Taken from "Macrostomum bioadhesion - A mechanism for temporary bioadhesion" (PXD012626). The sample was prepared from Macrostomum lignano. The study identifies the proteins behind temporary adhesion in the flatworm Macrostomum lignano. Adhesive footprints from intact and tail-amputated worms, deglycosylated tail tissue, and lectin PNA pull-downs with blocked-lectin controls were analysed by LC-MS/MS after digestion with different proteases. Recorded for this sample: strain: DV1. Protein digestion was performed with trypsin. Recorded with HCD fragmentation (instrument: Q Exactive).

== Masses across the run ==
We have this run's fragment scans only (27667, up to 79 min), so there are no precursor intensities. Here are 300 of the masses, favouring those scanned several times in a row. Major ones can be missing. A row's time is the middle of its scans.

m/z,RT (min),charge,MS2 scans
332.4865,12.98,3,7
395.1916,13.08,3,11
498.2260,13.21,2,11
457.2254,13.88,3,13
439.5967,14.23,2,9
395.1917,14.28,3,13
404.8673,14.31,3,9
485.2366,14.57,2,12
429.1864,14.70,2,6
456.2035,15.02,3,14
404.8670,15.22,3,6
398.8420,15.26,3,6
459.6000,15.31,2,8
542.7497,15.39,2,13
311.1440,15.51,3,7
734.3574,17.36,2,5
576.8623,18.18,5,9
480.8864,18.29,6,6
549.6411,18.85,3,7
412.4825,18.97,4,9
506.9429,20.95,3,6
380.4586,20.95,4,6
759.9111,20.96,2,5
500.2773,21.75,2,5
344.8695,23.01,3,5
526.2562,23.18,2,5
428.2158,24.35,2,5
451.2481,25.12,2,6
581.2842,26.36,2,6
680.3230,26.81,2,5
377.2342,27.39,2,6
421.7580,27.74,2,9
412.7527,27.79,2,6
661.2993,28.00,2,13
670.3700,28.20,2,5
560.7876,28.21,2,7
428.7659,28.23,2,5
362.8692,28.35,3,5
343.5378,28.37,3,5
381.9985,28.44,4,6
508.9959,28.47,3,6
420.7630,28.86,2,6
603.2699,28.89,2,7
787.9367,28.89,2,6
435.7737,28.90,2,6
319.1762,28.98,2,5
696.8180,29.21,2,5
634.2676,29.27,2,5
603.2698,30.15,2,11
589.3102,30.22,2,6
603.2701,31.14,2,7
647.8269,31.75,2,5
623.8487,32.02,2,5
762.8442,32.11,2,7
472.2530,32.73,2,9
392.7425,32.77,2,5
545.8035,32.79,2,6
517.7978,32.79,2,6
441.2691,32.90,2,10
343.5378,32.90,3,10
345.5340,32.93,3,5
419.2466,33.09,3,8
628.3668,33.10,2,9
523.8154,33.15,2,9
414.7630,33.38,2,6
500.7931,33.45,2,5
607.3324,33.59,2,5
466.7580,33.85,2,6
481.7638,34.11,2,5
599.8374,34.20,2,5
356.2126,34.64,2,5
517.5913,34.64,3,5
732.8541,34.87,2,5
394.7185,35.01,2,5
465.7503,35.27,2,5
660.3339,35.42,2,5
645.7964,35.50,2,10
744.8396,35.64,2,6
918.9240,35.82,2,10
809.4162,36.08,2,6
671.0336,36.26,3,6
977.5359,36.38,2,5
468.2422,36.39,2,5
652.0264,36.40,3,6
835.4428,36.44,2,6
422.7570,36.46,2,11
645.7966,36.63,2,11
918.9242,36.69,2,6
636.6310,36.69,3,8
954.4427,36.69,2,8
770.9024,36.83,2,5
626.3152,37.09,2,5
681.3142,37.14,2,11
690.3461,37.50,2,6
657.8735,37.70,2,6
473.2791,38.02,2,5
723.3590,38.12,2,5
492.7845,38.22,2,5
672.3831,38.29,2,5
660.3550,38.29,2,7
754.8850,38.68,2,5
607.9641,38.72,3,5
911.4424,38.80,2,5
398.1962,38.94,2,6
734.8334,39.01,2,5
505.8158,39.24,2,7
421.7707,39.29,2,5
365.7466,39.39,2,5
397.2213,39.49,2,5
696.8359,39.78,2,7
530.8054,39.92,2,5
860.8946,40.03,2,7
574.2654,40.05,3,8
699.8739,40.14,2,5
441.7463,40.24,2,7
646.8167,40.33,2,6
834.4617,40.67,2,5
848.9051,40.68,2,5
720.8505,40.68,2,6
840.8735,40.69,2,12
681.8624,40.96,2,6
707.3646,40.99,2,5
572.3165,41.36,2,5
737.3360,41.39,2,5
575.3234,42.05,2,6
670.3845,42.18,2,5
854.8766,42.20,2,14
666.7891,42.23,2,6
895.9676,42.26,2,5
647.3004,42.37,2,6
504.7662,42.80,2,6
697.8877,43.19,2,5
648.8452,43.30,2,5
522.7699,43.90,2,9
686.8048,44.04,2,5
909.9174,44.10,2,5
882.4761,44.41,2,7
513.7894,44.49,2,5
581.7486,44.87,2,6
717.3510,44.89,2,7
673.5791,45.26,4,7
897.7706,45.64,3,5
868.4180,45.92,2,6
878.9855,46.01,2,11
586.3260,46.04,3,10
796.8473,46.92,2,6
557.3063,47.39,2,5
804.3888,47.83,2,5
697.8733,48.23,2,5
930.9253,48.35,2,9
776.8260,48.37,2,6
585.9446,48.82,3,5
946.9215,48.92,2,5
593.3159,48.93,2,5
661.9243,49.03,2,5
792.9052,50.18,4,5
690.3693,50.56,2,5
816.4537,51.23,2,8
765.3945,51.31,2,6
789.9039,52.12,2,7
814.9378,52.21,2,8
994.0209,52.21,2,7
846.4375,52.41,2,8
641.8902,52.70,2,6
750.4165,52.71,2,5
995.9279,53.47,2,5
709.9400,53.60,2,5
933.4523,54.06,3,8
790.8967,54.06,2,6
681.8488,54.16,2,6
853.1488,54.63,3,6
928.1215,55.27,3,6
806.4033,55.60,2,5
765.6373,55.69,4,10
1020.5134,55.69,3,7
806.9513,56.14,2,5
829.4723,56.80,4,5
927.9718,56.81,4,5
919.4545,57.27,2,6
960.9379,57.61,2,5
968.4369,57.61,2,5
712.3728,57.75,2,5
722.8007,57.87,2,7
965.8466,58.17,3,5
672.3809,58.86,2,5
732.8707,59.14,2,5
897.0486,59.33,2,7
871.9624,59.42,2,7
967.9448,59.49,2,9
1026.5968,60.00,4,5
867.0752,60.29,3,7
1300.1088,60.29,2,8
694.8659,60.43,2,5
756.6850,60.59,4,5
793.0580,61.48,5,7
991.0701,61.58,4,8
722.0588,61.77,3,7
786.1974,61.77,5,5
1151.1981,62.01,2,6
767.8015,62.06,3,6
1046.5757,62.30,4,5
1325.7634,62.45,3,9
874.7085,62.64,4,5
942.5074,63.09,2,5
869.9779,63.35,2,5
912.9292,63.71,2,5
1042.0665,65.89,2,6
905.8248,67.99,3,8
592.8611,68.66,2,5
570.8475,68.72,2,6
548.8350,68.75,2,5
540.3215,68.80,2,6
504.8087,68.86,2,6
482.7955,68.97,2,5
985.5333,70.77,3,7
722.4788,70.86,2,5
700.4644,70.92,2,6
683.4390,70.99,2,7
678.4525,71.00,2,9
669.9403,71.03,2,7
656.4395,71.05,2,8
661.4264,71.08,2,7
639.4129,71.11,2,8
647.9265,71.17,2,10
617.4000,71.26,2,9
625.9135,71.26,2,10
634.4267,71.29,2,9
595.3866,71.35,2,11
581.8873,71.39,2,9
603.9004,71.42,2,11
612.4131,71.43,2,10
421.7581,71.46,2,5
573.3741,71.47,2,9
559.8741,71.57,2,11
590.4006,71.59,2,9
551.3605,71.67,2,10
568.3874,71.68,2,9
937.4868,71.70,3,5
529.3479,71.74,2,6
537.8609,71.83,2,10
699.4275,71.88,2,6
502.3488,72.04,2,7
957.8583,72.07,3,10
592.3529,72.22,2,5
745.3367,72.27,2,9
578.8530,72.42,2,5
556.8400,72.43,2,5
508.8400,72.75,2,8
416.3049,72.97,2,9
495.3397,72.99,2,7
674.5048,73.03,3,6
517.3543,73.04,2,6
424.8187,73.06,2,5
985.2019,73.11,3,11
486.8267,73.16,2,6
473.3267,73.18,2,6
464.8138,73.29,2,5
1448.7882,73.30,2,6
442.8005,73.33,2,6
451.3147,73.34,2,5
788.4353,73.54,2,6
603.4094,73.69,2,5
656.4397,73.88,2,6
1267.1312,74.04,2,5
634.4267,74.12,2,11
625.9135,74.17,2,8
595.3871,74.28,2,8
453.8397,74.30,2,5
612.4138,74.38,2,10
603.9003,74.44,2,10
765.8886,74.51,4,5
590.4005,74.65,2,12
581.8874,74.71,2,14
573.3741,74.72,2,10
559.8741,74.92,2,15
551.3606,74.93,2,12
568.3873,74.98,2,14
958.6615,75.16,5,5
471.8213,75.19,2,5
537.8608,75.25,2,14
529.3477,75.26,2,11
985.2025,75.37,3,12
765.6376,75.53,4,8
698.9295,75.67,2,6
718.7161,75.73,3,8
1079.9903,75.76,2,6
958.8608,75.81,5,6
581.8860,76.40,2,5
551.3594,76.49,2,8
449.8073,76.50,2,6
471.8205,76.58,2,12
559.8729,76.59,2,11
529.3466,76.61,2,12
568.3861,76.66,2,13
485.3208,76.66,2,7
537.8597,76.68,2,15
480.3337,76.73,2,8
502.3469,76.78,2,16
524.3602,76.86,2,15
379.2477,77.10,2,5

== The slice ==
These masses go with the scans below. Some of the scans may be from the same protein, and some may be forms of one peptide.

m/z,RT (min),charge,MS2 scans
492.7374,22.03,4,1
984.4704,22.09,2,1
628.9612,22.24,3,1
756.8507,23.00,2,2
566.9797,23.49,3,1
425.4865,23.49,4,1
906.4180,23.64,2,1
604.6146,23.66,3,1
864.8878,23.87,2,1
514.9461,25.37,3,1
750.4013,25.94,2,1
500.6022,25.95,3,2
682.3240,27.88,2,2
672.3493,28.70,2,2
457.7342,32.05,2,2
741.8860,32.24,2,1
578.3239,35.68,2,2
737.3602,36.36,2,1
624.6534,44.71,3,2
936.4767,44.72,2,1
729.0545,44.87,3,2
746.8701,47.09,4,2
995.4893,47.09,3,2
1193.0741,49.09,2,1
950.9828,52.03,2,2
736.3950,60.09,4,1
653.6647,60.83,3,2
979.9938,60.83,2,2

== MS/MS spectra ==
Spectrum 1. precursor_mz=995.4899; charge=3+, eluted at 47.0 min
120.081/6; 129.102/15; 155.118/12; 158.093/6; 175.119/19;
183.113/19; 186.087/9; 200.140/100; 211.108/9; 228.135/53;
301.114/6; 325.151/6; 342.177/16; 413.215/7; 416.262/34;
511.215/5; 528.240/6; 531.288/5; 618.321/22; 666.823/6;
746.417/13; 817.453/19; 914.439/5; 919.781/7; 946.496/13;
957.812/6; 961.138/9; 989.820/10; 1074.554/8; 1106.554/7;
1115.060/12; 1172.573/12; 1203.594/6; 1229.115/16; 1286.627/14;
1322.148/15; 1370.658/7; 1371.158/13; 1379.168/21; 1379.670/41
Call: NLNADLDQLREQLEEEQEAKSDLQR, probability 0.50 / NLNADLDQIREQLEEEQEAKSDLQR, probability 0.50
The I/L forms fit the peaks equally well.
From: Myosin heavy chain (BOX15_Mlig030327g1, A0A267EE99)
Interpreted peaks (first sequence):
* 158.093 = y1-NH3
* 175.119 = y1
* 186.087 = int. NA
* 200.140 = a2
* 211.108 = b2-NH3
* 228.135 = b2
* 301.114 = int. NAD
* 325.151 = b3-NH3
* 342.177 = b3
* 413.215 = b4
* 416.262 = y3
* 511.215 = b5-NH3
* 528.240 = b5
* 531.288 = y4
* 618.321 = y5
* 666.823 = y11^2
* 746.417 = y6
* 817.453 = y7
* 919.781 = y23^3
* 946.496 = y8
* 989.820 = p-NH3^3
* 1074.554 = y9
* 1106.554 = y18-NH3^2
* 1115.060 = y18^2
* 1172.573 = y19^2
* 1203.594 = y10
* 1229.115 = y20^2
* 1286.627 = y21^2
* 1322.148 = y22^2
* 1370.658 = y23-NH3^2
* 1371.158 = y23-NH3^2 13C
* 1379.168 = y23^2
* 1379.670 = y23^2 13C

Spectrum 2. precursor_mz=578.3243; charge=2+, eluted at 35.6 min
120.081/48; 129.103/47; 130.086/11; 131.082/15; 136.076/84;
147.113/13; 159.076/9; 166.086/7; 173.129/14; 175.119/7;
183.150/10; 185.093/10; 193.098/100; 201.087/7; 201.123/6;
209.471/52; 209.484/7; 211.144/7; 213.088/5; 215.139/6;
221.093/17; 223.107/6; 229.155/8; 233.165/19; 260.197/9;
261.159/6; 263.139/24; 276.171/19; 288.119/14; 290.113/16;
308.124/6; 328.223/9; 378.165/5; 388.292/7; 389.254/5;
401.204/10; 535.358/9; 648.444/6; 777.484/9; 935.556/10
Call: GYSAEIFKLK, probability 0.99
From: Myosin heavy chain (BOX15_Mlig030327g1, A0A267EE99)
Interpreted peaks:
* 120.081 = immonium F
* 129.103 = y1-H2O
* 130.086 = y1-NH3
* 131.082 = int. SA-CO
* 136.076 = immonium Y
* 147.113 = y1
* 159.076 = int. SA
* 193.098 = a2
* 201.087 = int. AE
* 221.093 = b2
* 233.165 = int. IF-CO
* 260.197 = y2
* 261.159 = int. IF
* 276.171 = int. FK
* 288.119 = int. SAE
* 290.113 = b3-H2O
* 308.124 = b3
* 388.292 = y3
* 389.254 = int. IFK
* 401.204 = int. SAEI
* 535.358 = y4
* 648.444 = y5
* 777.484 = y6
* 935.556 = y8

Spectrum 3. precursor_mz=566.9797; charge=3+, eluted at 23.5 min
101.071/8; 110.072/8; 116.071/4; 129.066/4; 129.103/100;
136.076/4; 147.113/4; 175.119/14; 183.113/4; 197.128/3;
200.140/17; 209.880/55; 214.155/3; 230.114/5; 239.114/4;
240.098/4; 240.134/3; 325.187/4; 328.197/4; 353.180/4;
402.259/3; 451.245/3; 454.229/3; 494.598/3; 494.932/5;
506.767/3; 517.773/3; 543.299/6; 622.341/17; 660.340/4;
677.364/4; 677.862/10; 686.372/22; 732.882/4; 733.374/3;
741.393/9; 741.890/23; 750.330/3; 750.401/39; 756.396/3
Call: AKQQLTQQLEEARR, probability 0.99
From: Myosin heavy chain (BOX15_Mlig030327g1, A0A267EE99)
Interpreted peaks:
* 101.071 = immonium Q
* 175.119 = y1
* 183.113 = b2-NH3
* 200.140 = b2
* 230.114 = int. TQ
* 328.197 = b3
* 402.259 = y3
* 451.245 = y7^2
* 506.767 = y8-NH3^2
* 543.299 = y13^3
* 622.341 = y10^2
* 660.340 = y5
* 677.364 = y11-H2O^2
* 677.862 = y11-NH3^2
* 686.372 = y11^2
* 741.393 = y12-H2O^2
* 741.890 = y12-NH3^2
* 750.401 = y12^2
* 756.396 = y6-NH3

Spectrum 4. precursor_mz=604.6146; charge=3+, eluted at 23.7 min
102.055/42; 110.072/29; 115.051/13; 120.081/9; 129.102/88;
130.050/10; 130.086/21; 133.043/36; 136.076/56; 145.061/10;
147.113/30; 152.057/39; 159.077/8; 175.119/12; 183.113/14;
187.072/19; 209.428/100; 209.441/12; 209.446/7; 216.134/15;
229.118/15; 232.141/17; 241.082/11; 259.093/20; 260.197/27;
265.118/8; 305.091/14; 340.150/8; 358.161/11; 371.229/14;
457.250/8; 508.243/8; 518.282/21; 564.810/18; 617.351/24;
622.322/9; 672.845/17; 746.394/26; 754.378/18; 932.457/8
Call: SKYESGGGGGGEEVEELK, probability 0.90
From: Myosin heavy chain (BOX15_Mlig030327g1, A0A267EE99)
Interpreted peaks:
* 102.055 = immonium E
* 129.102 = y1-H2O
* 130.086 = y1-NH3
* 136.076 = immonium Y
* 147.113 = y1
* 216.134 = b2
* 260.197 = y2
* 340.150 = int. EEV-H2O
* 358.161 = int. EEV
* 371.229 = y3-H2O
* 508.243 = b4
* 518.282 = y4
* 617.351 = y5
* 746.394 = y6
* 932.457 = y8

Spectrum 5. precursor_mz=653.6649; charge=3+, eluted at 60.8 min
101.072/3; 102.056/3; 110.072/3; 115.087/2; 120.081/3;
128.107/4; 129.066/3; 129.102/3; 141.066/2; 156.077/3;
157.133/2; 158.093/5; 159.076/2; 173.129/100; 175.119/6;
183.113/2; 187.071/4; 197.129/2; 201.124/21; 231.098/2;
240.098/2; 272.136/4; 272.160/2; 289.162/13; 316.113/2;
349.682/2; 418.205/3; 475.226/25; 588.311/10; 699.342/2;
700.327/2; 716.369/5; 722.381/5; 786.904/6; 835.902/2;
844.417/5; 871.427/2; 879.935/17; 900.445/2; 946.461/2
Call: SLADEIRDLTEQLGEGGR, probability 0.99
From: Myosin heavy chain (BOX15_Mlig030327g1, A0A267EE99)
Interpreted peaks:
* 101.072 = immonium Q
* 102.056 = immonium E
* 158.093 = y1-NH3
* 159.076 = int. AD-CO
* 173.129 = a2
* 175.119 = y1
* 183.113 = b2-H2O
* 187.071 = int. AD
* 201.124 = b2
* 231.098 = int. TE
* 272.136 = y3-NH3
* 272.160 = b3
* 289.162 = y3
* 316.113 = int. ADE
* 349.682 = y7-H2O^2
* 418.205 = y4
* 475.226 = y5
* 588.311 = y6
* 699.342 = y7-NH3
* 716.369 = y7
* 722.381 = y13^2
* 786.904 = y14^2
* 844.417 = y15^2
* 871.427 = y16-NH3^2
* 879.935 = y16^2
* 900.445 = b8
* 946.461 = y9

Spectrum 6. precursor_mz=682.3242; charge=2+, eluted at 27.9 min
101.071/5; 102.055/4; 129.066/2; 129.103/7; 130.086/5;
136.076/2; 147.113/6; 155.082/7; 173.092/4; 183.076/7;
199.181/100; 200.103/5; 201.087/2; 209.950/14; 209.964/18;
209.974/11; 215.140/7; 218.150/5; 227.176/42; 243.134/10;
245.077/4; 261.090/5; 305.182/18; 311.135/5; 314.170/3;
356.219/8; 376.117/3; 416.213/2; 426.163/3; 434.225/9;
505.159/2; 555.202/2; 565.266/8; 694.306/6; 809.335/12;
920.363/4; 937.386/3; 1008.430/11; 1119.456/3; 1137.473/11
Call: LLEAQDEMESAK, probability 0.99
From: Myosin heavy chain (BOX15_Mlig030327g1, A0A267EE99)
Interpreted peaks:
* 101.071 = immonium Q
* 102.055 = immonium E
* 129.103 = y1-H2O
* 130.086 = y1-NH3
* 147.113 = y1
* 173.092 = int. EA-CO
* 183.076 = int. EA-H2O
* 199.181 = a2
* 200.103 = int. AQ
* 201.087 = int. EA
* 215.140 = int. LE-CO
* 218.150 = y2
* 227.176 = b2
* 243.134 = int. LE
* 245.077 = int. DE
* 261.090 = int. EM
* 305.182 = y3
* 314.170 = int. LEA
* 356.219 = b3
* 376.117 = int. DEM
* 416.213 = y4-H2O
* 434.225 = y4
* 505.159 = int. DEME
* 565.266 = y5
* 694.306 = y6
* 809.335 = y7
* 920.363 = y8-NH3
* 937.386 = y8
* 1008.430 = y9
* 1119.456 = y10-H2O
* 1137.473 = y10

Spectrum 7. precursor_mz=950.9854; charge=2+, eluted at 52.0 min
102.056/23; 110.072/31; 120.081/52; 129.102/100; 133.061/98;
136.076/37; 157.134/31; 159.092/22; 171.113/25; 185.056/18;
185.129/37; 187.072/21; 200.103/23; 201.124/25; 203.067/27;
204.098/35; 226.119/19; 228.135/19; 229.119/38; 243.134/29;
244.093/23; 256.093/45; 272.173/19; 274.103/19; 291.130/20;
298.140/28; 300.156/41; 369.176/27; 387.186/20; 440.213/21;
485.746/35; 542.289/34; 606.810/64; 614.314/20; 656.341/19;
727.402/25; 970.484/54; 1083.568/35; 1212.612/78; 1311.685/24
Call: KLEQDINELEVALDSAN, probability 0.90
From: Myosin heavy chain (BOX15_Mlig030327g1, A0A267EE99)
Interpreted peaks:
* 102.056 = immonium E
* 133.061 = y1
* 157.134 = int. AL-CO
* 171.113 = int. VA
* 185.056 = int. DS-H2O
* 185.129 = int. AL
* 187.072 = y2-NH3
* 201.124 = int. DI-CO
* 203.067 = int. DS
* 204.098 = y2
* 228.135 = int. IN
* 229.119 = int. DI
* 243.134 = int. LE
* 244.093 = int. QD
* 274.103 = y3-NH3
* 291.130 = y3
* 300.156 = int. EVA
* 387.186 = int. ALDS
* 485.746 = b8^2
* 542.289 = b9^2
* 606.810 = b10^2
* 614.314 = b5
* 656.341 = b11^2
* 727.402 = b6
* 970.484 = b8
* 1083.568 = b9
* 1212.612 = b10
* 1311.685 = b11

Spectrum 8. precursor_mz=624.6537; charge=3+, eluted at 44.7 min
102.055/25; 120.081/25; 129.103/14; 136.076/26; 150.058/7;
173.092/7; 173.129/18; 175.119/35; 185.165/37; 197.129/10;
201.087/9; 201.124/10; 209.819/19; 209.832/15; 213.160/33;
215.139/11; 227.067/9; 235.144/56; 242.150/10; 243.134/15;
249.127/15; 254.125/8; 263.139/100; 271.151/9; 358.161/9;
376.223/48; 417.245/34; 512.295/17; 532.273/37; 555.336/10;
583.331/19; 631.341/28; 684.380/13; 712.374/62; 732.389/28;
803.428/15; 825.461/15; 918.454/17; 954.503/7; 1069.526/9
Call: NRLQAELEDATVDLER, probability 0.99
From: Myosin heavy chain (BOX15_Mlig030327g1, A0A267EE99)
Interpreted peaks:
* 102.055 = immonium E
* 175.119 = y1
* 254.125 = b2-NH3
* 271.151 = b2
* 358.161 = int. LED
* 417.245 = y3
* 512.295 = b4
* 532.273 = y4
* 555.336 = a5
* 583.331 = b5
* 631.341 = y5
* 684.380 = a6
* 712.374 = b6
* 732.389 = y6
* 803.428 = y7
* 825.461 = b7
* 918.454 = y8
* 954.503 = b8
* 1069.526 = b9

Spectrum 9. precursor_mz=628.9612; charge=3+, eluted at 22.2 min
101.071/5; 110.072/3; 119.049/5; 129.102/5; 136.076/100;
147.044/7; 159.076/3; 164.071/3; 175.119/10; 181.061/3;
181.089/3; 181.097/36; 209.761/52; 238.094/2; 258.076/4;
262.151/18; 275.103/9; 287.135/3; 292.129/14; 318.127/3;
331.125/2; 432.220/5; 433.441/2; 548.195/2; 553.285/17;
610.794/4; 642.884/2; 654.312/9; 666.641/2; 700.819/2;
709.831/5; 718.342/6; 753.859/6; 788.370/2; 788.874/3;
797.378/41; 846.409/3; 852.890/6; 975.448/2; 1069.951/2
Call: YQSAQSDLESTQRESR, probability 0.99
From: Myosin heavy chain (BOX15_Mlig030327g1, A0A267EE99)
Interpreted peaks:
* 101.071 = immonium Q
* 136.076 = immonium Y
* 159.076 = int. SA
* 175.119 = y1
* 262.151 = y2
* 275.103 = b2-NH3
* 287.135 = int. QSA
* 292.129 = b2
* 318.127 = int. EST
* 331.125 = int. QSD
* 432.220 = y7^2
* 553.285 = y9^2
* 610.794 = y10^2
* 654.312 = y11^2
* 709.831 = y12-NH3^2
* 718.342 = y12^2
* 753.859 = y13^2
* 788.370 = y14-H2O^2
* 788.874 = y14-H2O^2 13C
* 797.378 = y14^2
* 846.409 = y7-NH3
* 852.890 = y15-NH3^2
* 975.448 = y8-NH3

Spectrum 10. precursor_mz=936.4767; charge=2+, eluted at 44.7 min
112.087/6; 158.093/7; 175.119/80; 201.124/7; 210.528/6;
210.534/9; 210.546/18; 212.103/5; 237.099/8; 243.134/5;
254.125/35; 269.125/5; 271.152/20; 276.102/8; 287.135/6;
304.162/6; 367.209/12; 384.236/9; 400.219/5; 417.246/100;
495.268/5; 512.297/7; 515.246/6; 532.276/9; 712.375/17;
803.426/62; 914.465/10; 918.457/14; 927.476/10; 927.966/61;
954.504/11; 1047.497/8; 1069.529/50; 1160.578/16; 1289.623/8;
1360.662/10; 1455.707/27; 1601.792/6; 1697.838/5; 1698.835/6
Same neutral mass as scan 8, in a different charge state and at about the same time. Recurring here: that scan's b6, b8, b9, y1, y3, y4, y7 and y8.
Call: NRLQAELEDATVDLER, probability 0.99
From: Myosin heavy chain (BOX15_Mlig030327g1, A0A267EE99)
Interpreted peaks:
* 112.087 = immonium R-NH3
* 158.093 = y1-NH3
* 175.119 = y1
* 201.124 = int. TV
* 243.134 = int. EL
* 254.125 = b2-NH3
* 271.152 = b2
* 287.135 = y2-NH3
* 304.162 = y2
* 367.209 = b3-NH3
* 384.236 = b3
* 400.219 = y3-NH3
* 417.246 = y3
* 495.268 = b4-NH3
* 512.297 = b4
* 515.246 = y4-NH3
* 532.276 = y4
* 712.375 = b6
* 803.426 = y7
* 918.457 = y8
* 927.476 = p-H2O^2
* 927.966 = p-NH3^2
* 954.504 = b8
* 1047.497 = y9
* 1069.529 = b9
* 1160.578 = y10
* 1289.623 = y11
* 1360.662 = y12
* 1455.707 = b13
* 1601.792 = y14
* 1697.838 = b15
* 1698.835 = b15 13C

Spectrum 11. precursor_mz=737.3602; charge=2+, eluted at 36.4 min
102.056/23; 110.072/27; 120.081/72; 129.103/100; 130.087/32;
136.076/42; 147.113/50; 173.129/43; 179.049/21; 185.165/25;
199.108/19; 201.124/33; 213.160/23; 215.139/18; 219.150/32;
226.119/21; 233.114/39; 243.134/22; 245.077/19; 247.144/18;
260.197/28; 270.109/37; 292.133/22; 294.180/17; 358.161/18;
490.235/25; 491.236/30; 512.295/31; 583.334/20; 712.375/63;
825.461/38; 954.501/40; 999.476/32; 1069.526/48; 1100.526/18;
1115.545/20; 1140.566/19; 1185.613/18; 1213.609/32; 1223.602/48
Against scan 10, this peptide measures about 398.23 Da lighter. Shared peaks include scan 10's b4, b6, b8 and b9.
Call: NRLQAELEDATVD, probability 0.99
From: Myosin heavy chain (BOX15_Mlig030327g1, A0A267EE99)
Interpreted peaks:
* 102.056 = immonium E
* 233.114 = y2
* 358.161 = int. LED
* 512.295 = b4
* 583.334 = b5
* 712.375 = b6
* 825.461 = b7
* 954.501 = b8
* 1069.526 = b9
* 1140.566 = b10
* 1223.602 = b11-H2O

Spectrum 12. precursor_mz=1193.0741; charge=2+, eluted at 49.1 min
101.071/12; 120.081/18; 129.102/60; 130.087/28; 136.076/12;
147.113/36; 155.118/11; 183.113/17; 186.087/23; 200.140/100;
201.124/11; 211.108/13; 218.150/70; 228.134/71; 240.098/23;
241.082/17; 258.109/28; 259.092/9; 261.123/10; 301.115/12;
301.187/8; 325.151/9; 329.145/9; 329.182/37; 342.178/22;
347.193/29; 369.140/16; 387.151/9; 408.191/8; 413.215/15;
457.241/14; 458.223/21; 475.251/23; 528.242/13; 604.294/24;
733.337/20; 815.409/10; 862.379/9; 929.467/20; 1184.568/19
Call: NLNADLDQLREQLEEEQEAK, probability 0.50 / NLNADLDQIREQLEEEQEAK, probability 0.50
The I/L forms fit the peaks equally well.
From: Myosin heavy chain (BOX15_Mlig030327g1, A0A267EE99)
Interpreted peaks (first sequence):
* 101.071 = immonium Q
* 129.102 = y1-H2O
* 130.087 = y1-NH3
* 147.113 = y1
* 186.087 = int. NA
* 200.140 = a2
* 201.124 = y2-NH3
* 211.108 = b2-NH3
* 218.150 = y2
* 228.134 = b2
* 240.098 = int. EQ-H2O
* 241.082 = int. EE-H2O
* 258.109 = int. EQ
* 259.092 = int. EE
* 301.115 = int. NAD
* 325.151 = b3-NH3
* 329.145 = int. QEA
* 329.182 = y3-H2O
* 342.178 = b3
* 347.193 = y3
* 369.140 = int. EEQ-H2O
* 387.151 = int. EEQ
* 413.215 = b4
* 457.241 = y4-H2O
* 458.223 = y4-NH3
* 475.251 = y4
* 528.242 = b5
* 604.294 = y5
* 733.337 = y6
* 815.409 = y13^2
* 862.379 = y7
* 929.467 = y15^2
* 1184.568 = p-NH3^2

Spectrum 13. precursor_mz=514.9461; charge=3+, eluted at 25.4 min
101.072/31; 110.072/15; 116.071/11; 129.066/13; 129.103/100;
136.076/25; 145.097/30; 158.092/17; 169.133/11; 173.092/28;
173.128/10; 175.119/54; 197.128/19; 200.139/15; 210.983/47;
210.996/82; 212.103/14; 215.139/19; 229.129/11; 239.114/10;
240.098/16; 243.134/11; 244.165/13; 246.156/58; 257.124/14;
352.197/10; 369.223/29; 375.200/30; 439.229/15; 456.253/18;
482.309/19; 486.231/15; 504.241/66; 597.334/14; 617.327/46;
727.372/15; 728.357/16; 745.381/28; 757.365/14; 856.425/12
Compared with scan 3, this peptide measures about 156.10 Da lighter. Recurring here: that scan's b2 and y1. Shifted by that mass: that scan's y3 to 246.156 (y2 here), y5 to 504.241 (y4 here).
Call: AKQQLTQQLEEAR, probability 0.98
From: Myosin heavy chain (BOX15_Mlig030327g1, A0A267EE99)
Interpreted peaks:
* 101.072 = immonium Q
* 158.092 = y1-NH3
* 175.119 = y1
* 197.128 = int. LT-H2O
* 200.139 = b2
* 215.139 = int. LT
* 229.129 = y2-NH3
* 243.134 = int. LE
* 246.156 = y2
* 257.124 = int. QQ
* 375.200 = y3
* 439.229 = b4-NH3
* 456.253 = b4
* 486.231 = y4-H2O
* 504.241 = y4
* 617.327 = y5
* 727.372 = y6-H2O
* 728.357 = y6-NH3
* 745.381 = y6
* 856.425 = y7-NH3

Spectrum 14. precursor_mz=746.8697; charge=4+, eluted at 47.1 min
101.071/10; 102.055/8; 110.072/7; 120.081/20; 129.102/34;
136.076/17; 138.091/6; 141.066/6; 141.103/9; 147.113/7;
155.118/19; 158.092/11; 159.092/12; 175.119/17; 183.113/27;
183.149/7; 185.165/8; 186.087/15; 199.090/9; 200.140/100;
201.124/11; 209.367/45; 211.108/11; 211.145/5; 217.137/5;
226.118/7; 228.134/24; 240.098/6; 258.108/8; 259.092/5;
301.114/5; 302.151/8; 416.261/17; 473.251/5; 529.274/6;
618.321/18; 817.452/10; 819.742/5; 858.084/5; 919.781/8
Call: NLNADLDQLREQLEEEQEAKSDLQR, probability 0.45 / NLNADLDQIREQLEEEQEAKSDLQR, probability 0.45
The I/L forms fit the peaks equally well.
From: Myosin heavy chain (BOX15_Mlig030327g1, A0A267EE99)
Interpreted peaks (first sequence):
* 101.071 = immonium Q
* 102.055 = immonium E
* 158.092 = y1-NH3
* 175.119 = y1
* 186.087 = int. NA
* 200.140 = a2
* 211.108 = b2-NH3
* 228.134 = b2
* 240.098 = int. EQ-H2O
* 258.108 = int. EQ
* 259.092 = int. EE
* 301.114 = int. NAD
* 416.261 = y3
* 618.321 = y5
* 817.452 = y7
* 819.742 = y20^3
* 858.084 = y21^3
* 919.781 = y23^3

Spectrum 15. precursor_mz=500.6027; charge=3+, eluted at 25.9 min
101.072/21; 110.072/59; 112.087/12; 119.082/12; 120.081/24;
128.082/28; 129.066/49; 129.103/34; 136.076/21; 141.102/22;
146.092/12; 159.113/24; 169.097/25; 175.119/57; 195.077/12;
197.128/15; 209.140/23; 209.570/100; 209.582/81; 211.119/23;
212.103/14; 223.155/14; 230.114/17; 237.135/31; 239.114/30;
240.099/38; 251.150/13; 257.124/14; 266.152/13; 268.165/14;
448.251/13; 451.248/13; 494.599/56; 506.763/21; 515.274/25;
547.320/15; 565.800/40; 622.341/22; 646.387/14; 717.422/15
Compared with scan 3, this peptide measures about 199.13 Da lighter. The peaks in common include that scan's y1, y7^2 and y10^2.
Call: QQLTQQLEEARR, probability 0.99
From: Myosin heavy chain (BOX15_Mlig030327g1, A0A267EE99)
Interpreted peaks:
* 101.072 = a1
* 112.087 = immonium R-NH3
* 175.119 = y1
* 239.114 = b2-H2O
* 240.099 = b2-NH3
* 257.124 = b2
* 266.152 = y4^2
* 451.248 = y7^2
* 494.599 = p-H2O^3
* 506.763 = y8-NH3^2
* 515.274 = y8^2
* 565.800 = y9^2
* 622.341 = y10^2

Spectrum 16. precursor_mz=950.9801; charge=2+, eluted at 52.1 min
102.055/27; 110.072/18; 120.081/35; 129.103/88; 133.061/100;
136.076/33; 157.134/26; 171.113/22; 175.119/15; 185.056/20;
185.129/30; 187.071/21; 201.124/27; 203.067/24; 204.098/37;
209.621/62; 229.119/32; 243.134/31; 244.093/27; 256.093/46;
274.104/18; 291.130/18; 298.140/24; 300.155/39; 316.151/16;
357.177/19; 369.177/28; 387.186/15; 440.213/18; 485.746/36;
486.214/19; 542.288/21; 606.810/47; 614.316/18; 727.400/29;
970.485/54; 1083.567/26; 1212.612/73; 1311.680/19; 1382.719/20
The same precursor as scan 7 and at about the same time. Recurring here: that scan's b9, b9^2, b10, b10^2, b11, y1, y2 and y3.
Call: KLEQDINELEVALDSAN, probability 0.99
From: Myosin heavy chain (BOX15_Mlig030327g1, A0A267EE99)
Interpreted peaks:
* 102.055 = immonium E
* 133.061 = y1
* 157.134 = int. AL-CO
* 171.113 = int. VA
* 185.056 = int. DS-H2O
* 185.129 = int. AL
* 187.071 = y2-NH3
* 201.124 = int. DI-CO
* 203.067 = int. DS
* 204.098 = y2
* 229.119 = int. DI
* 243.134 = int. LE
* 244.093 = int. QD
* 274.104 = y3-NH3
* 291.130 = y3
* 298.140 = int. LDS-H2O
* 300.155 = int. EVA
* 316.151 = int. LDS
* 357.177 = int. QDI
* 387.186 = int. ALDS
* 485.746 = b8^2
* 542.288 = b9^2
* 606.810 = b10^2
* 614.316 = b5
* 727.400 = b6
* 970.485 = b8
* 1083.567 = b9
* 1212.612 = b10
* 1311.680 = b11
* 1382.719 = b12

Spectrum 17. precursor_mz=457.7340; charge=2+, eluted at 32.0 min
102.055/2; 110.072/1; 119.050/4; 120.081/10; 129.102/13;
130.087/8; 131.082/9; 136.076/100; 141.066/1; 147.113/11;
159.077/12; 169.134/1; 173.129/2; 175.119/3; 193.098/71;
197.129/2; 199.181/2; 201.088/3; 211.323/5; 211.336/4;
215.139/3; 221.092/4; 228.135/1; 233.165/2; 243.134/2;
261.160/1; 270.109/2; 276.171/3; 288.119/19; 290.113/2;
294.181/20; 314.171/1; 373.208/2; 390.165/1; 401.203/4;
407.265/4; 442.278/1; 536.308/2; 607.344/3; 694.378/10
Against scan 2, this peptide measures about 241.18 Da lighter. Shared peaks include that scan's b2 and y1. Shifted by that mass: that scan's y4 to 294.181 (y2 here), y5 to 407.265 (y3 here), y6 to 536.308 (y4 here), y8 to 694.378 (y6 here).
Call: GYSAEIFK, probability 0.99
From: Myosin heavy chain (BOX15_Mlig030327g1, A0A267EE99)
Interpreted peaks:
* 102.055 = immonium E
* 120.081 = immonium F
* 129.102 = y1-H2O
* 130.087 = y1-NH3
* 131.082 = int. SA-CO
* 136.076 = immonium Y
* 141.066 = int. SA-H2O
* 147.113 = y1
* 159.077 = int. SA
* 193.098 = a2
* 201.088 = int. AE
* 215.139 = int. EI-CO
* 221.092 = b2
* 233.165 = int. IF-CO
* 243.134 = int. EI
* 261.160 = int. IF
* 270.109 = int. SAE-H2O
* 276.171 = y2-H2O
* 288.119 = int. SAE
* 290.113 = b3-H2O
* 294.181 = y2
* 314.171 = int. AEI
* 401.203 = int. SAEI
* 407.265 = y3
* 536.308 = y4
* 607.344 = y5
* 694.378 = y6

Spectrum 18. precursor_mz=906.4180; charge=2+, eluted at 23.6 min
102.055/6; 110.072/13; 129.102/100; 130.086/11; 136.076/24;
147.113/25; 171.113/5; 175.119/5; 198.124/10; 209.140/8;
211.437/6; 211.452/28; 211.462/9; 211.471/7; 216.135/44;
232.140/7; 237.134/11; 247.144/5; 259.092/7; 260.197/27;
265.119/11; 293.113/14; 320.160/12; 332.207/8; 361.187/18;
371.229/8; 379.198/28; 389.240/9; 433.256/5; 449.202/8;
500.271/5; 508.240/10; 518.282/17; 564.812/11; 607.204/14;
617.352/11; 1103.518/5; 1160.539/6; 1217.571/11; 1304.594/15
Same neutral mass as scan 4, in a different charge state and at about the same time. The peaks in common include that scan's b2, b4, y1, y2, y4 and y5.
Call: SKYESGGGGGGEEVEELK, probability 0.99
From: Myosin heavy chain (BOX15_Mlig030327g1, A0A267EE99)
Interpreted peaks:
* 102.055 = immonium E
* 129.102 = y1-H2O
* 130.086 = y1-NH3
* 136.076 = immonium Y
* 147.113 = y1
* 198.124 = b2-H2O
* 216.135 = b2
* 259.092 = int. EE
* 260.197 = y2
* 265.119 = int. YE-CO
* 293.113 = int. YE
* 361.187 = b3-H2O
* 371.229 = y3-H2O
* 379.198 = b3
* 389.240 = y3
* 500.271 = y4-H2O
* 508.240 = b4
* 518.282 = y4
* 617.352 = y5
* 1103.518 = y11
* 1160.539 = y12
* 1217.571 = y13
* 1304.594 = y14

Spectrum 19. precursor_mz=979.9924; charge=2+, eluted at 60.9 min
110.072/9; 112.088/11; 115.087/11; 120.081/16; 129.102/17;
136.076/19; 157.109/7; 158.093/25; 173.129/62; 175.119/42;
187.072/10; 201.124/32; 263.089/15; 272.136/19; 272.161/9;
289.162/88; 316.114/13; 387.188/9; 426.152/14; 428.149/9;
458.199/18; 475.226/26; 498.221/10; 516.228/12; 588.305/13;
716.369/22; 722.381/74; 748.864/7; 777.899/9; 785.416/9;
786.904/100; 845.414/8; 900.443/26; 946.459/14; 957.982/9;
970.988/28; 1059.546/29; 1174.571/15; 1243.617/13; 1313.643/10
The same neutral mass as scan 5, in a different charge state and at about the same time. Recurring here: scan 5's y1, y3, y5, y6, y7, y9, y13^2 and y14^2.
Call: SLADEIRDLTEQLGEGGR, probability 0.99
From: Myosin heavy chain (BOX15_Mlig030327g1, A0A267EE99)
Interpreted peaks:
* 112.088 = immonium R-NH3
* 157.109 = y1-H2O
* 158.093 = y1-NH3
* 173.129 = a2
* 175.119 = y1
* 187.072 = int. AD
* 201.124 = b2
* 272.136 = y3-NH3
* 272.161 = b3
* 289.162 = y3
* 316.114 = int. ADE
* 387.188 = b4
* 458.199 = y5-NH3
* 475.226 = y5
* 498.221 = b5-H2O
* 516.228 = b5
* 588.305 = y6
* 716.369 = y7
* 722.381 = y13^2
* 777.899 = y14-H2O^2
* 785.416 = b7
* 786.904 = y14^2
* 845.414 = y8
* 900.443 = b8
* 946.459 = y9
* 970.988 = p-H2O^2
* 1059.546 = y10
* 1174.571 = y11
* 1243.617 = b11
* 1313.643 = y12-NH3

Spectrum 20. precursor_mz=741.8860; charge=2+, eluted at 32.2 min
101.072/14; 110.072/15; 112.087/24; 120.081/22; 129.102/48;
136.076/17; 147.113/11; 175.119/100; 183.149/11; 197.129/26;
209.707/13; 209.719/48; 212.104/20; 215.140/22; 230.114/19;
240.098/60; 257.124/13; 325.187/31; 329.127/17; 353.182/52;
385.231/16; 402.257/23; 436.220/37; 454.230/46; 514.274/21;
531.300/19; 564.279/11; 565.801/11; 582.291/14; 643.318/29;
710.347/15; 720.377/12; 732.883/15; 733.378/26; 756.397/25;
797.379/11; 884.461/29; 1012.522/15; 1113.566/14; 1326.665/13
Against scan 15, this peptide measures about 17.03 Da lighter. Recurring here: that scan's y1 and y9^2. Moved by the same mass: scan 15's b2 to 240.098.
Call: [Gln->pyro-Glu]-QQLTQQLEEARR, probability 0.99
From: Myosin heavy chain (BOX15_Mlig030327g1, A0A267EE99)
Interpreted peaks:
* 101.072 = immonium Q
* 112.087 = immonium R-NH3
* 175.119 = y1
* 197.129 = int. LT-H2O
* 212.104 = a2
* 215.140 = int. LT
* 230.114 = int. TQ
* 240.098 = b2
* 257.124 = int. QQ
* 325.187 = a3
* 353.182 = b3
* 385.231 = y3-NH3
* 402.257 = y3
* 436.220 = b4-H2O
* 454.230 = b4
* 514.274 = y4-NH3
* 531.300 = y4
* 564.279 = b5-H2O
* 565.801 = y9^2
* 582.291 = b5
* 643.318 = y5-NH3
* 710.347 = b6
* 732.883 = p-H2O^2
* 733.378 = p-NH3^2
* 756.397 = y6-NH3
* 884.461 = y7-NH3
* 1012.522 = y8-NH3
* 1113.566 = y9-NH3

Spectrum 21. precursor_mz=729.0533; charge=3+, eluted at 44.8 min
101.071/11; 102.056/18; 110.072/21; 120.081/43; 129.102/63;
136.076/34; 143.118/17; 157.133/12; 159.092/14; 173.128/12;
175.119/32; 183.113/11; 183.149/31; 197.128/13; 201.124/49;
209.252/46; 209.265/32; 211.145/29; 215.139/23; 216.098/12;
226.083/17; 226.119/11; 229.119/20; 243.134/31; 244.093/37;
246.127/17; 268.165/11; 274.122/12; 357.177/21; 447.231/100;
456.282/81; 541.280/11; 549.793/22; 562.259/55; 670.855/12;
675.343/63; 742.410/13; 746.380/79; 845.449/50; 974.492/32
Call: KKLEQDINELEVALDSANR, probability 0.99
From: Myosin heavy chain (BOX15_Mlig030327g1, A0A267EE99)
Interpreted peaks:
* 101.071 = immonium Q
* 102.056 = immonium E
* 129.102 = b2^2
* 175.119 = y1
* 201.124 = int. DI-CO
* 215.139 = int. LE-CO
* 216.098 = int. QD-CO
* 229.119 = int. DI
* 243.134 = int. LE
* 244.093 = int. QD
* 357.177 = int. QDI
* 447.231 = y4
* 541.280 = b9-NH3^2
* 549.793 = b9^2
* 562.259 = y5
* 670.855 = b11^2
* 675.343 = y6
* 742.410 = b6
* 746.380 = y7
* 845.449 = y8
* 974.492 = y9

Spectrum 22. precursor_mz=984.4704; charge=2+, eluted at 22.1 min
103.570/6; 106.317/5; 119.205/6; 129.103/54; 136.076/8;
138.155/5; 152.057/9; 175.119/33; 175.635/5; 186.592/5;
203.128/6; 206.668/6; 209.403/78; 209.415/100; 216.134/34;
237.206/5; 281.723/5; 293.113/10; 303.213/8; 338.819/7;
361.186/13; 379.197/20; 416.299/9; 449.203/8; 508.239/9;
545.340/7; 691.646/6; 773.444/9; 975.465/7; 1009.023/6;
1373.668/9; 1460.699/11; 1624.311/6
Relative to scan 4, this peptide measures about 156.10 Da heavier. The peaks in common include that scan's b2 and b4. Moved by the same mass: that scan's y1 to 303.213 (y2 here), y2 to 416.299 (y3 here), y5 to 773.444 (y6 here).
Call: SKYESGGGGGGEEVEELKR, probability 0.99
From: Myosin heavy chain (BOX15_Mlig030327g1, A0A267EE99)
Interpreted peaks:
* 136.076 = immonium Y
* 175.119 = y1
* 216.134 = b2
* 303.213 = y2
* 361.186 = b3-H2O
* 379.197 = b3
* 416.299 = y3
* 508.239 = b4
* 545.340 = y4
* 773.444 = y6
* 975.465 = p-H2O^2
* 1373.668 = y14
* 1460.699 = y15

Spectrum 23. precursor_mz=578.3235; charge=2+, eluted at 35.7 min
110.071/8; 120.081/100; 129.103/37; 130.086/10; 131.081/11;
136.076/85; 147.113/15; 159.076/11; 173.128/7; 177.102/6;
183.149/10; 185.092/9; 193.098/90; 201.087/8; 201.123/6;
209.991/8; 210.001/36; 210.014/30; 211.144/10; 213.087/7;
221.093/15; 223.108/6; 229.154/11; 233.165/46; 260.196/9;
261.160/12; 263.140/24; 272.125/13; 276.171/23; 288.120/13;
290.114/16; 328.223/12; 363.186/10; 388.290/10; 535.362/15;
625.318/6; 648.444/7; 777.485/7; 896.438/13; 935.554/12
The same precursor as scan 2 and at about the same time. The peaks in common include that scan's b2, y1, y2, y3, y4, y5, y6 and y8.
Call: GYSAEIFKLK, probability 0.99
From: Myosin heavy chain (BOX15_Mlig030327g1, A0A267EE99)
Interpreted peaks:
* 120.081 = immonium F
* 129.103 = y1-H2O
* 130.086 = y1-NH3
* 131.081 = int. SA-CO
* 136.076 = immonium Y
* 147.113 = y1
* 159.076 = int. SA
* 193.098 = a2
* 201.087 = int. AE
* 221.093 = b2
* 233.165 = int. IF-CO
* 260.196 = y2
* 261.160 = int. IF
* 276.171 = int. FK
* 288.120 = int. SAE
* 290.114 = b3-H2O
* 388.290 = y3
* 535.362 = y4
* 648.444 = y5
* 777.485 = y6
* 896.438 = b8
* 935.554 = y8

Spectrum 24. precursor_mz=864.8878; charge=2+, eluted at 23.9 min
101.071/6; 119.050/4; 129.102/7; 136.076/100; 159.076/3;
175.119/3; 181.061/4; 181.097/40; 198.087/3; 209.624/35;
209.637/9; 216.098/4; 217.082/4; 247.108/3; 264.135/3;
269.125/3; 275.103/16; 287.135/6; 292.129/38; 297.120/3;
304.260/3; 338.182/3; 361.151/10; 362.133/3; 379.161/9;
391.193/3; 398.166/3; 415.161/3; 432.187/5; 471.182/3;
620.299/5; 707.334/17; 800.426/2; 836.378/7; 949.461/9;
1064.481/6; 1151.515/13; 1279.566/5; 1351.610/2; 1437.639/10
Call: YQSAQSDLESTQRES, probability 0.99
From: Myosin heavy chain (BOX15_Mlig030327g1, A0A267EE99)
Interpreted peaks:
* 101.071 = immonium Q
* 136.076 = immonium Y
* 159.076 = int. SA
* 198.087 = int. QS-H2O
* 216.098 = int. QS
* 217.082 = y2-H2O
* 264.135 = a2
* 269.125 = int. QSA-H2O
* 275.103 = b2-NH3
* 287.135 = int. QSA
* 292.129 = b2
* 361.151 = b3-H2O
* 362.133 = b3-NH3
* 379.161 = b3
* 391.193 = y3
* 432.187 = b4-H2O
* 620.299 = y5
* 707.334 = y6
* 836.378 = y7
* 949.461 = y8
* 1064.481 = y9
* 1151.515 = y10
* 1279.566 = y11
* 1437.639 = y13

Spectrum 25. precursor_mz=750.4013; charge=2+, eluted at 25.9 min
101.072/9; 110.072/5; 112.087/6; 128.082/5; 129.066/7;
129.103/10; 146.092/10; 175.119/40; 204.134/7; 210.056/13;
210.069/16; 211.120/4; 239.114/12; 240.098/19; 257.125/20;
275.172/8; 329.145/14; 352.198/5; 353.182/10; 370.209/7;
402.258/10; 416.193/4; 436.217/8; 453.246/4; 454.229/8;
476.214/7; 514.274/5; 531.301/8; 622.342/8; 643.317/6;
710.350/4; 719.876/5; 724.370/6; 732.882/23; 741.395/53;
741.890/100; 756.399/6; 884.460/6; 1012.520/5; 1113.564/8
The same neutral mass as scan 15, at another charge and at about the same time. Recurring here: scan 15's b2, y1 and y10^2.
Call: QQLTQQLEEARR, probability 0.90
From: Myosin heavy chain (BOX15_Mlig030327g1, A0A267EE99)
Interpreted peaks:
* 101.072 = a1
* 112.087 = immonium R-NH3
* 175.119 = y1
* 239.114 = b2-H2O
* 240.098 = b2-NH3
* 257.125 = b2
* 352.198 = b3-H2O
* 353.182 = b3-NH3
* 370.209 = b3
* 402.258 = y3
* 453.246 = b4-H2O
* 454.229 = b4-NH3
* 514.274 = y4-NH3
* 531.301 = y4
* 622.342 = y10^2
* 643.317 = y5-NH3
* 710.350 = b6-NH3
* 741.395 = p-H2O^2
* 741.890 = p-NH3^2
* 756.399 = y6-NH3
* 884.460 = y7-NH3
* 1012.520 = y8-NH3
* 1113.564 = y9-NH3

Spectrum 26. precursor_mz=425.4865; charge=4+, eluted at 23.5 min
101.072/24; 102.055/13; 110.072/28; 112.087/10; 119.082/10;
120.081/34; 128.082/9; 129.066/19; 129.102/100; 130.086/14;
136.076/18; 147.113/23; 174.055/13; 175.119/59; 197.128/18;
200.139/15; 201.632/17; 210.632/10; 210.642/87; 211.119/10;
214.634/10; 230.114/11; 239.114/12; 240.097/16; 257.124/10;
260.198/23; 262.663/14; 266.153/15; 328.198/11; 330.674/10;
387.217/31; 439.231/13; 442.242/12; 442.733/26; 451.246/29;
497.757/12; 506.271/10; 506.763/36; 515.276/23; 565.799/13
The same neutral mass as scan 3, at another charge and at about the same time. Recurring here: scan 3's b2, b3, y1 and y7^2.
Call: AKQQLTQQLEEARR, probability 0.99
From: Myosin heavy chain (BOX15_Mlig030327g1, A0A267EE99)
Interpreted peaks:
* 101.072 = immonium Q
* 102.055 = immonium E
* 112.087 = immonium R-NH3
* 175.119 = y1
* 200.139 = b2
* 201.632 = y3^2
* 266.153 = y4^2
* 328.198 = b3
* 330.674 = y5^2
* 387.217 = y6^2
* 439.231 = b4-NH3
* 442.242 = y7-H2O^2
* 442.733 = y7-NH3^2
* 451.246 = y7^2
* 506.271 = y8-H2O^2
* 506.763 = y8-NH3^2
* 515.276 = y8^2
* 565.799 = y9^2

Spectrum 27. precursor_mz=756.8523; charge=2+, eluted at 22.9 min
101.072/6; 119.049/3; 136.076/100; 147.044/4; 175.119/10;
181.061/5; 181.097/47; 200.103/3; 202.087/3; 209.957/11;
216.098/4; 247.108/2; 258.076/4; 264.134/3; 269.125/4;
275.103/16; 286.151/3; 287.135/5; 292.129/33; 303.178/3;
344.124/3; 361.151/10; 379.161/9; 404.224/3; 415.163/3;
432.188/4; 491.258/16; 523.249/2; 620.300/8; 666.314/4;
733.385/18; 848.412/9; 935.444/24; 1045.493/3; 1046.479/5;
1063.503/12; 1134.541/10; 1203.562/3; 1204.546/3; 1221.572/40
Relative to scan 24, the neutral mass is about 216.07 Da lighter. Shared peaks include scan 24's b2 and b3. Shifted by that mass: scan 24's y3 to 175.119 (y1 here), y5 to 404.224 (y3 here), y6 to 491.258 (y4 here), y7 to 620.300 (y5 here), y8 to 733.385 (y6 here).
Call: YQSAQSDLESTQR, probability 0.99
From: Myosin heavy chain (BOX15_Mlig030327g1, A0A267EE99)
Interpreted peaks:
* 101.072 = immonium Q
* 136.076 = immonium Y
* 175.119 = y1
* 200.103 = int. AQ
* 216.098 = int. QS
* 264.134 = a2
* 269.125 = int. QSA-H2O
* 275.103 = b2-NH3
* 286.151 = y2-NH3
* 287.135 = int. QSA
* 292.129 = b2
* 303.178 = y2
* 361.151 = b3-H2O
* 379.161 = b3
* 404.224 = y3
* 432.188 = b4-H2O
* 491.258 = y4
* 523.249 = y9-H2O^2
* 620.300 = y5
* 666.314 = y12-H2O^2
* 733.385 = y6
* 848.412 = y7
* 935.444 = y8
* 1045.493 = y9-H2O
* 1046.479 = y9-NH3
* 1063.503 = y9
* 1134.541 = y10
* 1203.562 = y11-H2O
* 1204.546 = y11-NH3
* 1221.572 = y11

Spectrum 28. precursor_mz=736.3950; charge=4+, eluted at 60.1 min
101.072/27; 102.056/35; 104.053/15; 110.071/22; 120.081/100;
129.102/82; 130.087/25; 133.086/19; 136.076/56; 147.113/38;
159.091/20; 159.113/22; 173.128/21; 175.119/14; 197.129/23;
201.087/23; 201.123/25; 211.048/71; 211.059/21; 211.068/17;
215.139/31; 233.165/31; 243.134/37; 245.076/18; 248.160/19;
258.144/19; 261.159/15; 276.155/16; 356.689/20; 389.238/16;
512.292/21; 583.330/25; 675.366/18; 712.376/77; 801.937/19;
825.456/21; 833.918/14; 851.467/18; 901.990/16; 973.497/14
Relative to scan 8, the neutral mass is about 1070.61 Da heavier. The peaks in common include scan 8's b4, b5, b6 and b7.
Call: NRLQAELEDATVDLERSTLLASQLEK, probability 0.90
From: Myosin heavy chain (BOX15_Mlig030327g1, A0A267EE99)
Interpreted peaks:
* 101.072 = immonium Q
* 102.056 = immonium E
* 129.102 = y1-H2O
* 130.087 = y1-NH3
* 147.113 = y1
* 258.144 = y2-H2O
* 276.155 = y2
* 356.689 = b6^2
* 389.238 = y3
* 512.292 = b4
* 583.330 = b5
* 675.366 = y6
* 712.376 = b6
* 801.937 = y14^2
* 825.456 = b7
* 851.467 = y15^2
* 901.990 = y16^2

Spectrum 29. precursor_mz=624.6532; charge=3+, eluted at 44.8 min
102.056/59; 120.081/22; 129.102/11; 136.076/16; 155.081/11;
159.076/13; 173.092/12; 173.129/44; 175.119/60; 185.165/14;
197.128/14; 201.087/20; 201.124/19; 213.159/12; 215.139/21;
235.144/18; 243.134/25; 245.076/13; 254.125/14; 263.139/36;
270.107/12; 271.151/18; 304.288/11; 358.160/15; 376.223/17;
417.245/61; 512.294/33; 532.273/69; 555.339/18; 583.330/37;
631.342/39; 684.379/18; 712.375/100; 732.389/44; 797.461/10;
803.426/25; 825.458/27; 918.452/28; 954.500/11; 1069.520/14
The same neutral mass as scan 10, in a different charge state and at about the same time. The peaks in common include that scan's b6, b8, b9, y1, y3, y4, y7 and y8.
Call: NRLQAELEDATVDLER, probability 0.99
From: Myosin heavy chain (BOX15_Mlig030327g1, A0A267EE99)
Interpreted peaks:
* 102.056 = immonium E
* 155.081 = int. AT-H2O
* 173.092 = int. AT
* 173.129 = int. TV-CO
* 175.119 = y1
* 201.087 = int. AE
* 201.124 = int. TV
* 215.139 = int. EL-CO
* 243.134 = int. EL
* 245.076 = int. ED
* 254.125 = b2-NH3
* 271.151 = b2
* 358.160 = int. LED
* 417.245 = y3
* 512.294 = b4
* 532.273 = y4
* 555.339 = a5
* 583.330 = b5
* 631.342 = y5
* 684.379 = a6
* 712.375 = b6
* 732.389 = y6
* 797.461 = a7
* 803.426 = y7
* 825.458 = b7
* 918.452 = y8
* 954.500 = b8
* 1069.520 = b9

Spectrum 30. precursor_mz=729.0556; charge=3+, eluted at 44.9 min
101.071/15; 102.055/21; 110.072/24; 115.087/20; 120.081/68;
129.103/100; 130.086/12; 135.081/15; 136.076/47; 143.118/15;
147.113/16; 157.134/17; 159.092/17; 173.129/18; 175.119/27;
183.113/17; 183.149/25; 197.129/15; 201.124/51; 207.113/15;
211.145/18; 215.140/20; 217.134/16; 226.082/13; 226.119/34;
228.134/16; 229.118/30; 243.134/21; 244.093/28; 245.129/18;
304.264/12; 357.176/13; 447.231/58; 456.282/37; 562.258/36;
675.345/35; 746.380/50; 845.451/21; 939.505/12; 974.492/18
Same precursor as scan 21 and at about the same time. Shared peaks include scan 21's b2^2, y1, y4, y5, y6, y7, y8 and y9.
Call: KKLEQDINELEVALDSANR, probability 0.90
From: Myosin heavy chain (BOX15_Mlig030327g1, A0A267EE99)
Interpreted peaks:
* 101.071 = immonium Q
* 102.055 = immonium E
* 129.103 = b2^2
* 175.119 = y1
* 357.176 = int. QDI
* 447.231 = y4
* 562.258 = y5
* 675.345 = y6
* 746.380 = y7
* 845.451 = y8
* 974.492 = y9

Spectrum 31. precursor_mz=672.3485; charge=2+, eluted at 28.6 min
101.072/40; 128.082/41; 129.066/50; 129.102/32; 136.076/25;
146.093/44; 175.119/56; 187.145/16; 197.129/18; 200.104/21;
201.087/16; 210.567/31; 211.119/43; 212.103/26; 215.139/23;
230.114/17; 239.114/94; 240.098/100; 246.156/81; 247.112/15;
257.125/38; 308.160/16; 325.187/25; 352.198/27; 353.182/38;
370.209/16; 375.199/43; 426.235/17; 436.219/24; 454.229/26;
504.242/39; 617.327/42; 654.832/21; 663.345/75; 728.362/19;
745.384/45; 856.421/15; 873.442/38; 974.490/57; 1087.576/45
Relative to scan 25, this peptide measures about 156.11 Da lighter. Recurring here: scan 25's b2, b3 and y1. Moved by the same mass: that scan's y3 to 246.156 (y2 here), y4 to 375.199 (y3 here).
Call: QQLTQQLEEAR, probability 0.99
From: Myosin heavy chain (BOX15_Mlig030327g1, A0A267EE99)
Interpreted peaks:
* 101.072 = a1
* 175.119 = y1
* 187.145 = int. LT-CO
* 197.129 = int. LT-H2O
* 201.087 = int. EA
* 212.103 = int. TQ-H2O
* 215.139 = int. LT
* 230.114 = int. TQ
* 239.114 = b2-H2O
* 240.098 = b2-NH3
* 246.156 = y2
* 257.125 = b2
* 352.198 = b3-H2O
* 353.182 = b3-NH3
* 370.209 = b3
* 375.199 = y3
* 454.229 = b4-NH3
* 504.242 = y4
* 617.327 = y5
* 663.345 = p-H2O^2
* 728.362 = y6-NH3
* 745.384 = y6
* 856.421 = y7-NH3
* 873.442 = y7
* 974.490 = y8
* 1087.576 = y9

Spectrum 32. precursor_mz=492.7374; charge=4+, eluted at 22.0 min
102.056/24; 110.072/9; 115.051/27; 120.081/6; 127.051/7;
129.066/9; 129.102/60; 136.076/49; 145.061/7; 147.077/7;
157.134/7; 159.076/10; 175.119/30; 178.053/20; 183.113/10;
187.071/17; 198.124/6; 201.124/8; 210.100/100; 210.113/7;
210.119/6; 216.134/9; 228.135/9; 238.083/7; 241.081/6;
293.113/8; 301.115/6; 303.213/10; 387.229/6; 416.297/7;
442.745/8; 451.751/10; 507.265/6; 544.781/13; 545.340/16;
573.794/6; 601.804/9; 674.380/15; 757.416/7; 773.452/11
Same neutral mass as scan 22, in a different charge state and at about the same time. The peaks in common include scan 22's b2, y1, y2, y3, y4 and y6.
Call: SKYESGGGGGGEEVEELKR, probability 0.99
From: Myosin heavy chain (BOX15_Mlig030327g1, A0A267EE99)
Interpreted peaks:
* 102.056 = immonium E
* 136.076 = immonium Y
* 175.119 = y1
* 198.124 = b2-H2O
* 216.134 = b2
* 301.115 = int. GGGE
* 303.213 = y2
* 387.229 = y6^2
* 416.297 = y3
* 442.745 = y7-H2O^2
* 451.751 = y7^2
* 507.265 = y8-H2O^2
* 544.781 = y9^2
* 545.340 = y4
* 601.804 = y11^2
* 674.380 = y5
* 773.452 = y6

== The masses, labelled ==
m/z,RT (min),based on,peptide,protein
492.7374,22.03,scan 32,SKYESGGGGGGEEVEELKR,Myosin heavy chain (A0A267EE99)
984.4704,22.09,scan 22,SKYESGGGGGGEEVEELKR,Myosin heavy chain (A0A267EE99)
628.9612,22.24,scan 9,YQSAQSDLESTQRESR,Myosin heavy chain (A0A267EE99)
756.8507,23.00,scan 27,YQSAQSDLESTQR,Myosin heavy chain (A0A267EE99)
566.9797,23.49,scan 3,AKQQLTQQLEEARR,Myosin heavy chain (A0A267EE99)
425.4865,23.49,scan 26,AKQQLTQQLEEARR,Myosin heavy chain (A0A267EE99)
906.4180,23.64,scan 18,SKYESGGGGGGEEVEELK,Myosin heavy chain (A0A267EE99)
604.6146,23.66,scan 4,SKYESGGGGGGEEVEELK,Myosin heavy chain (A0A267EE99)
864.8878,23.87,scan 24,YQSAQSDLESTQRES,Myosin heavy chain (A0A267EE99)
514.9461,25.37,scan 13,AKQQLTQQLEEAR,Myosin heavy chain (A0A267EE99)
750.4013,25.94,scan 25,QQLTQQLEEARR,Myosin heavy chain (A0A267EE99)
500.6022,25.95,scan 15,QQLTQQLEEARR,Myosin heavy chain (A0A267EE99)
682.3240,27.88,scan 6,LLEAQDEMESAK,Myosin heavy chain (A0A267EE99)
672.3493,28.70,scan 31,QQLTQQLEEAR,Myosin heavy chain (A0A267EE99)
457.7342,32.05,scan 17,GYSAEIFK,Myosin heavy chain (A0A267EE99)
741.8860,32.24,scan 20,[Gln->pyro-Glu]-QQLTQQLEEARR,Myosin heavy chain (A0A267EE99)
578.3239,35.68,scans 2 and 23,GYSAEIFKLK,Myosin heavy chain (A0A267EE99)
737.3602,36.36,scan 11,NRLQAELEDATVD,Myosin heavy chain (A0A267EE99)
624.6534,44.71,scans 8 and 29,NRLQAELEDATVDLER,Myosin heavy chain (A0A267EE99)
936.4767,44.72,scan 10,NRLQAELEDATVDLER,Myosin heavy chain (A0A267EE99)
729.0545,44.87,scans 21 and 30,KKLEQDINELEVALDSANR,Myosin heavy chain (A0A267EE99)
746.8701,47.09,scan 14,NLNADLDQLREQLEEEQEAKSDLQR (I or L uncertain),Myosin heavy chain (A0A267EE99)
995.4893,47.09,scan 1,NLNADLDQLREQLEEEQEAKSDLQR (I or L uncertain),Myosin heavy chain (A0A267EE99)
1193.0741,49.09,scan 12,NLNADLDQLREQLEEEQEAK (I or L uncertain),Myosin heavy chain (A0A267EE99)
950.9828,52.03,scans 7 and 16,KLEQDINELEVALDSAN,Myosin heavy chain (A0A267EE99)
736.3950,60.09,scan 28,NRLQAELEDATVDLERSTLLASQLEK,Myosin heavy chain (A0A267EE99)
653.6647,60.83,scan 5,SLADEIRDLTEQLGEGGR,Myosin heavy chain (A0A267EE99)
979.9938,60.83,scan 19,SLADEIRDLTEQLGEGGR,Myosin heavy chain (A0A267EE99)

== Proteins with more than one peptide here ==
- Scans 1, 2, 3, 4, 5, 6, 7, 8, 9, 10, 11, 12, 13, 14, 15, 16, 17, 18, 19, 20, 21, 22, 23, 24, 25, 26, 27, 28, 29, 30, 31 and 32: 20 peptides of Myosin heavy chain (BOX15_Mlig030327g1, A0A267EE99). These scans cover residues 1301-1314, 1332-1356, 1370-1388, 1394-1405, 1416-1441, 1457-1482, 1501-1518 and 1613-1631 of its 1943 residues.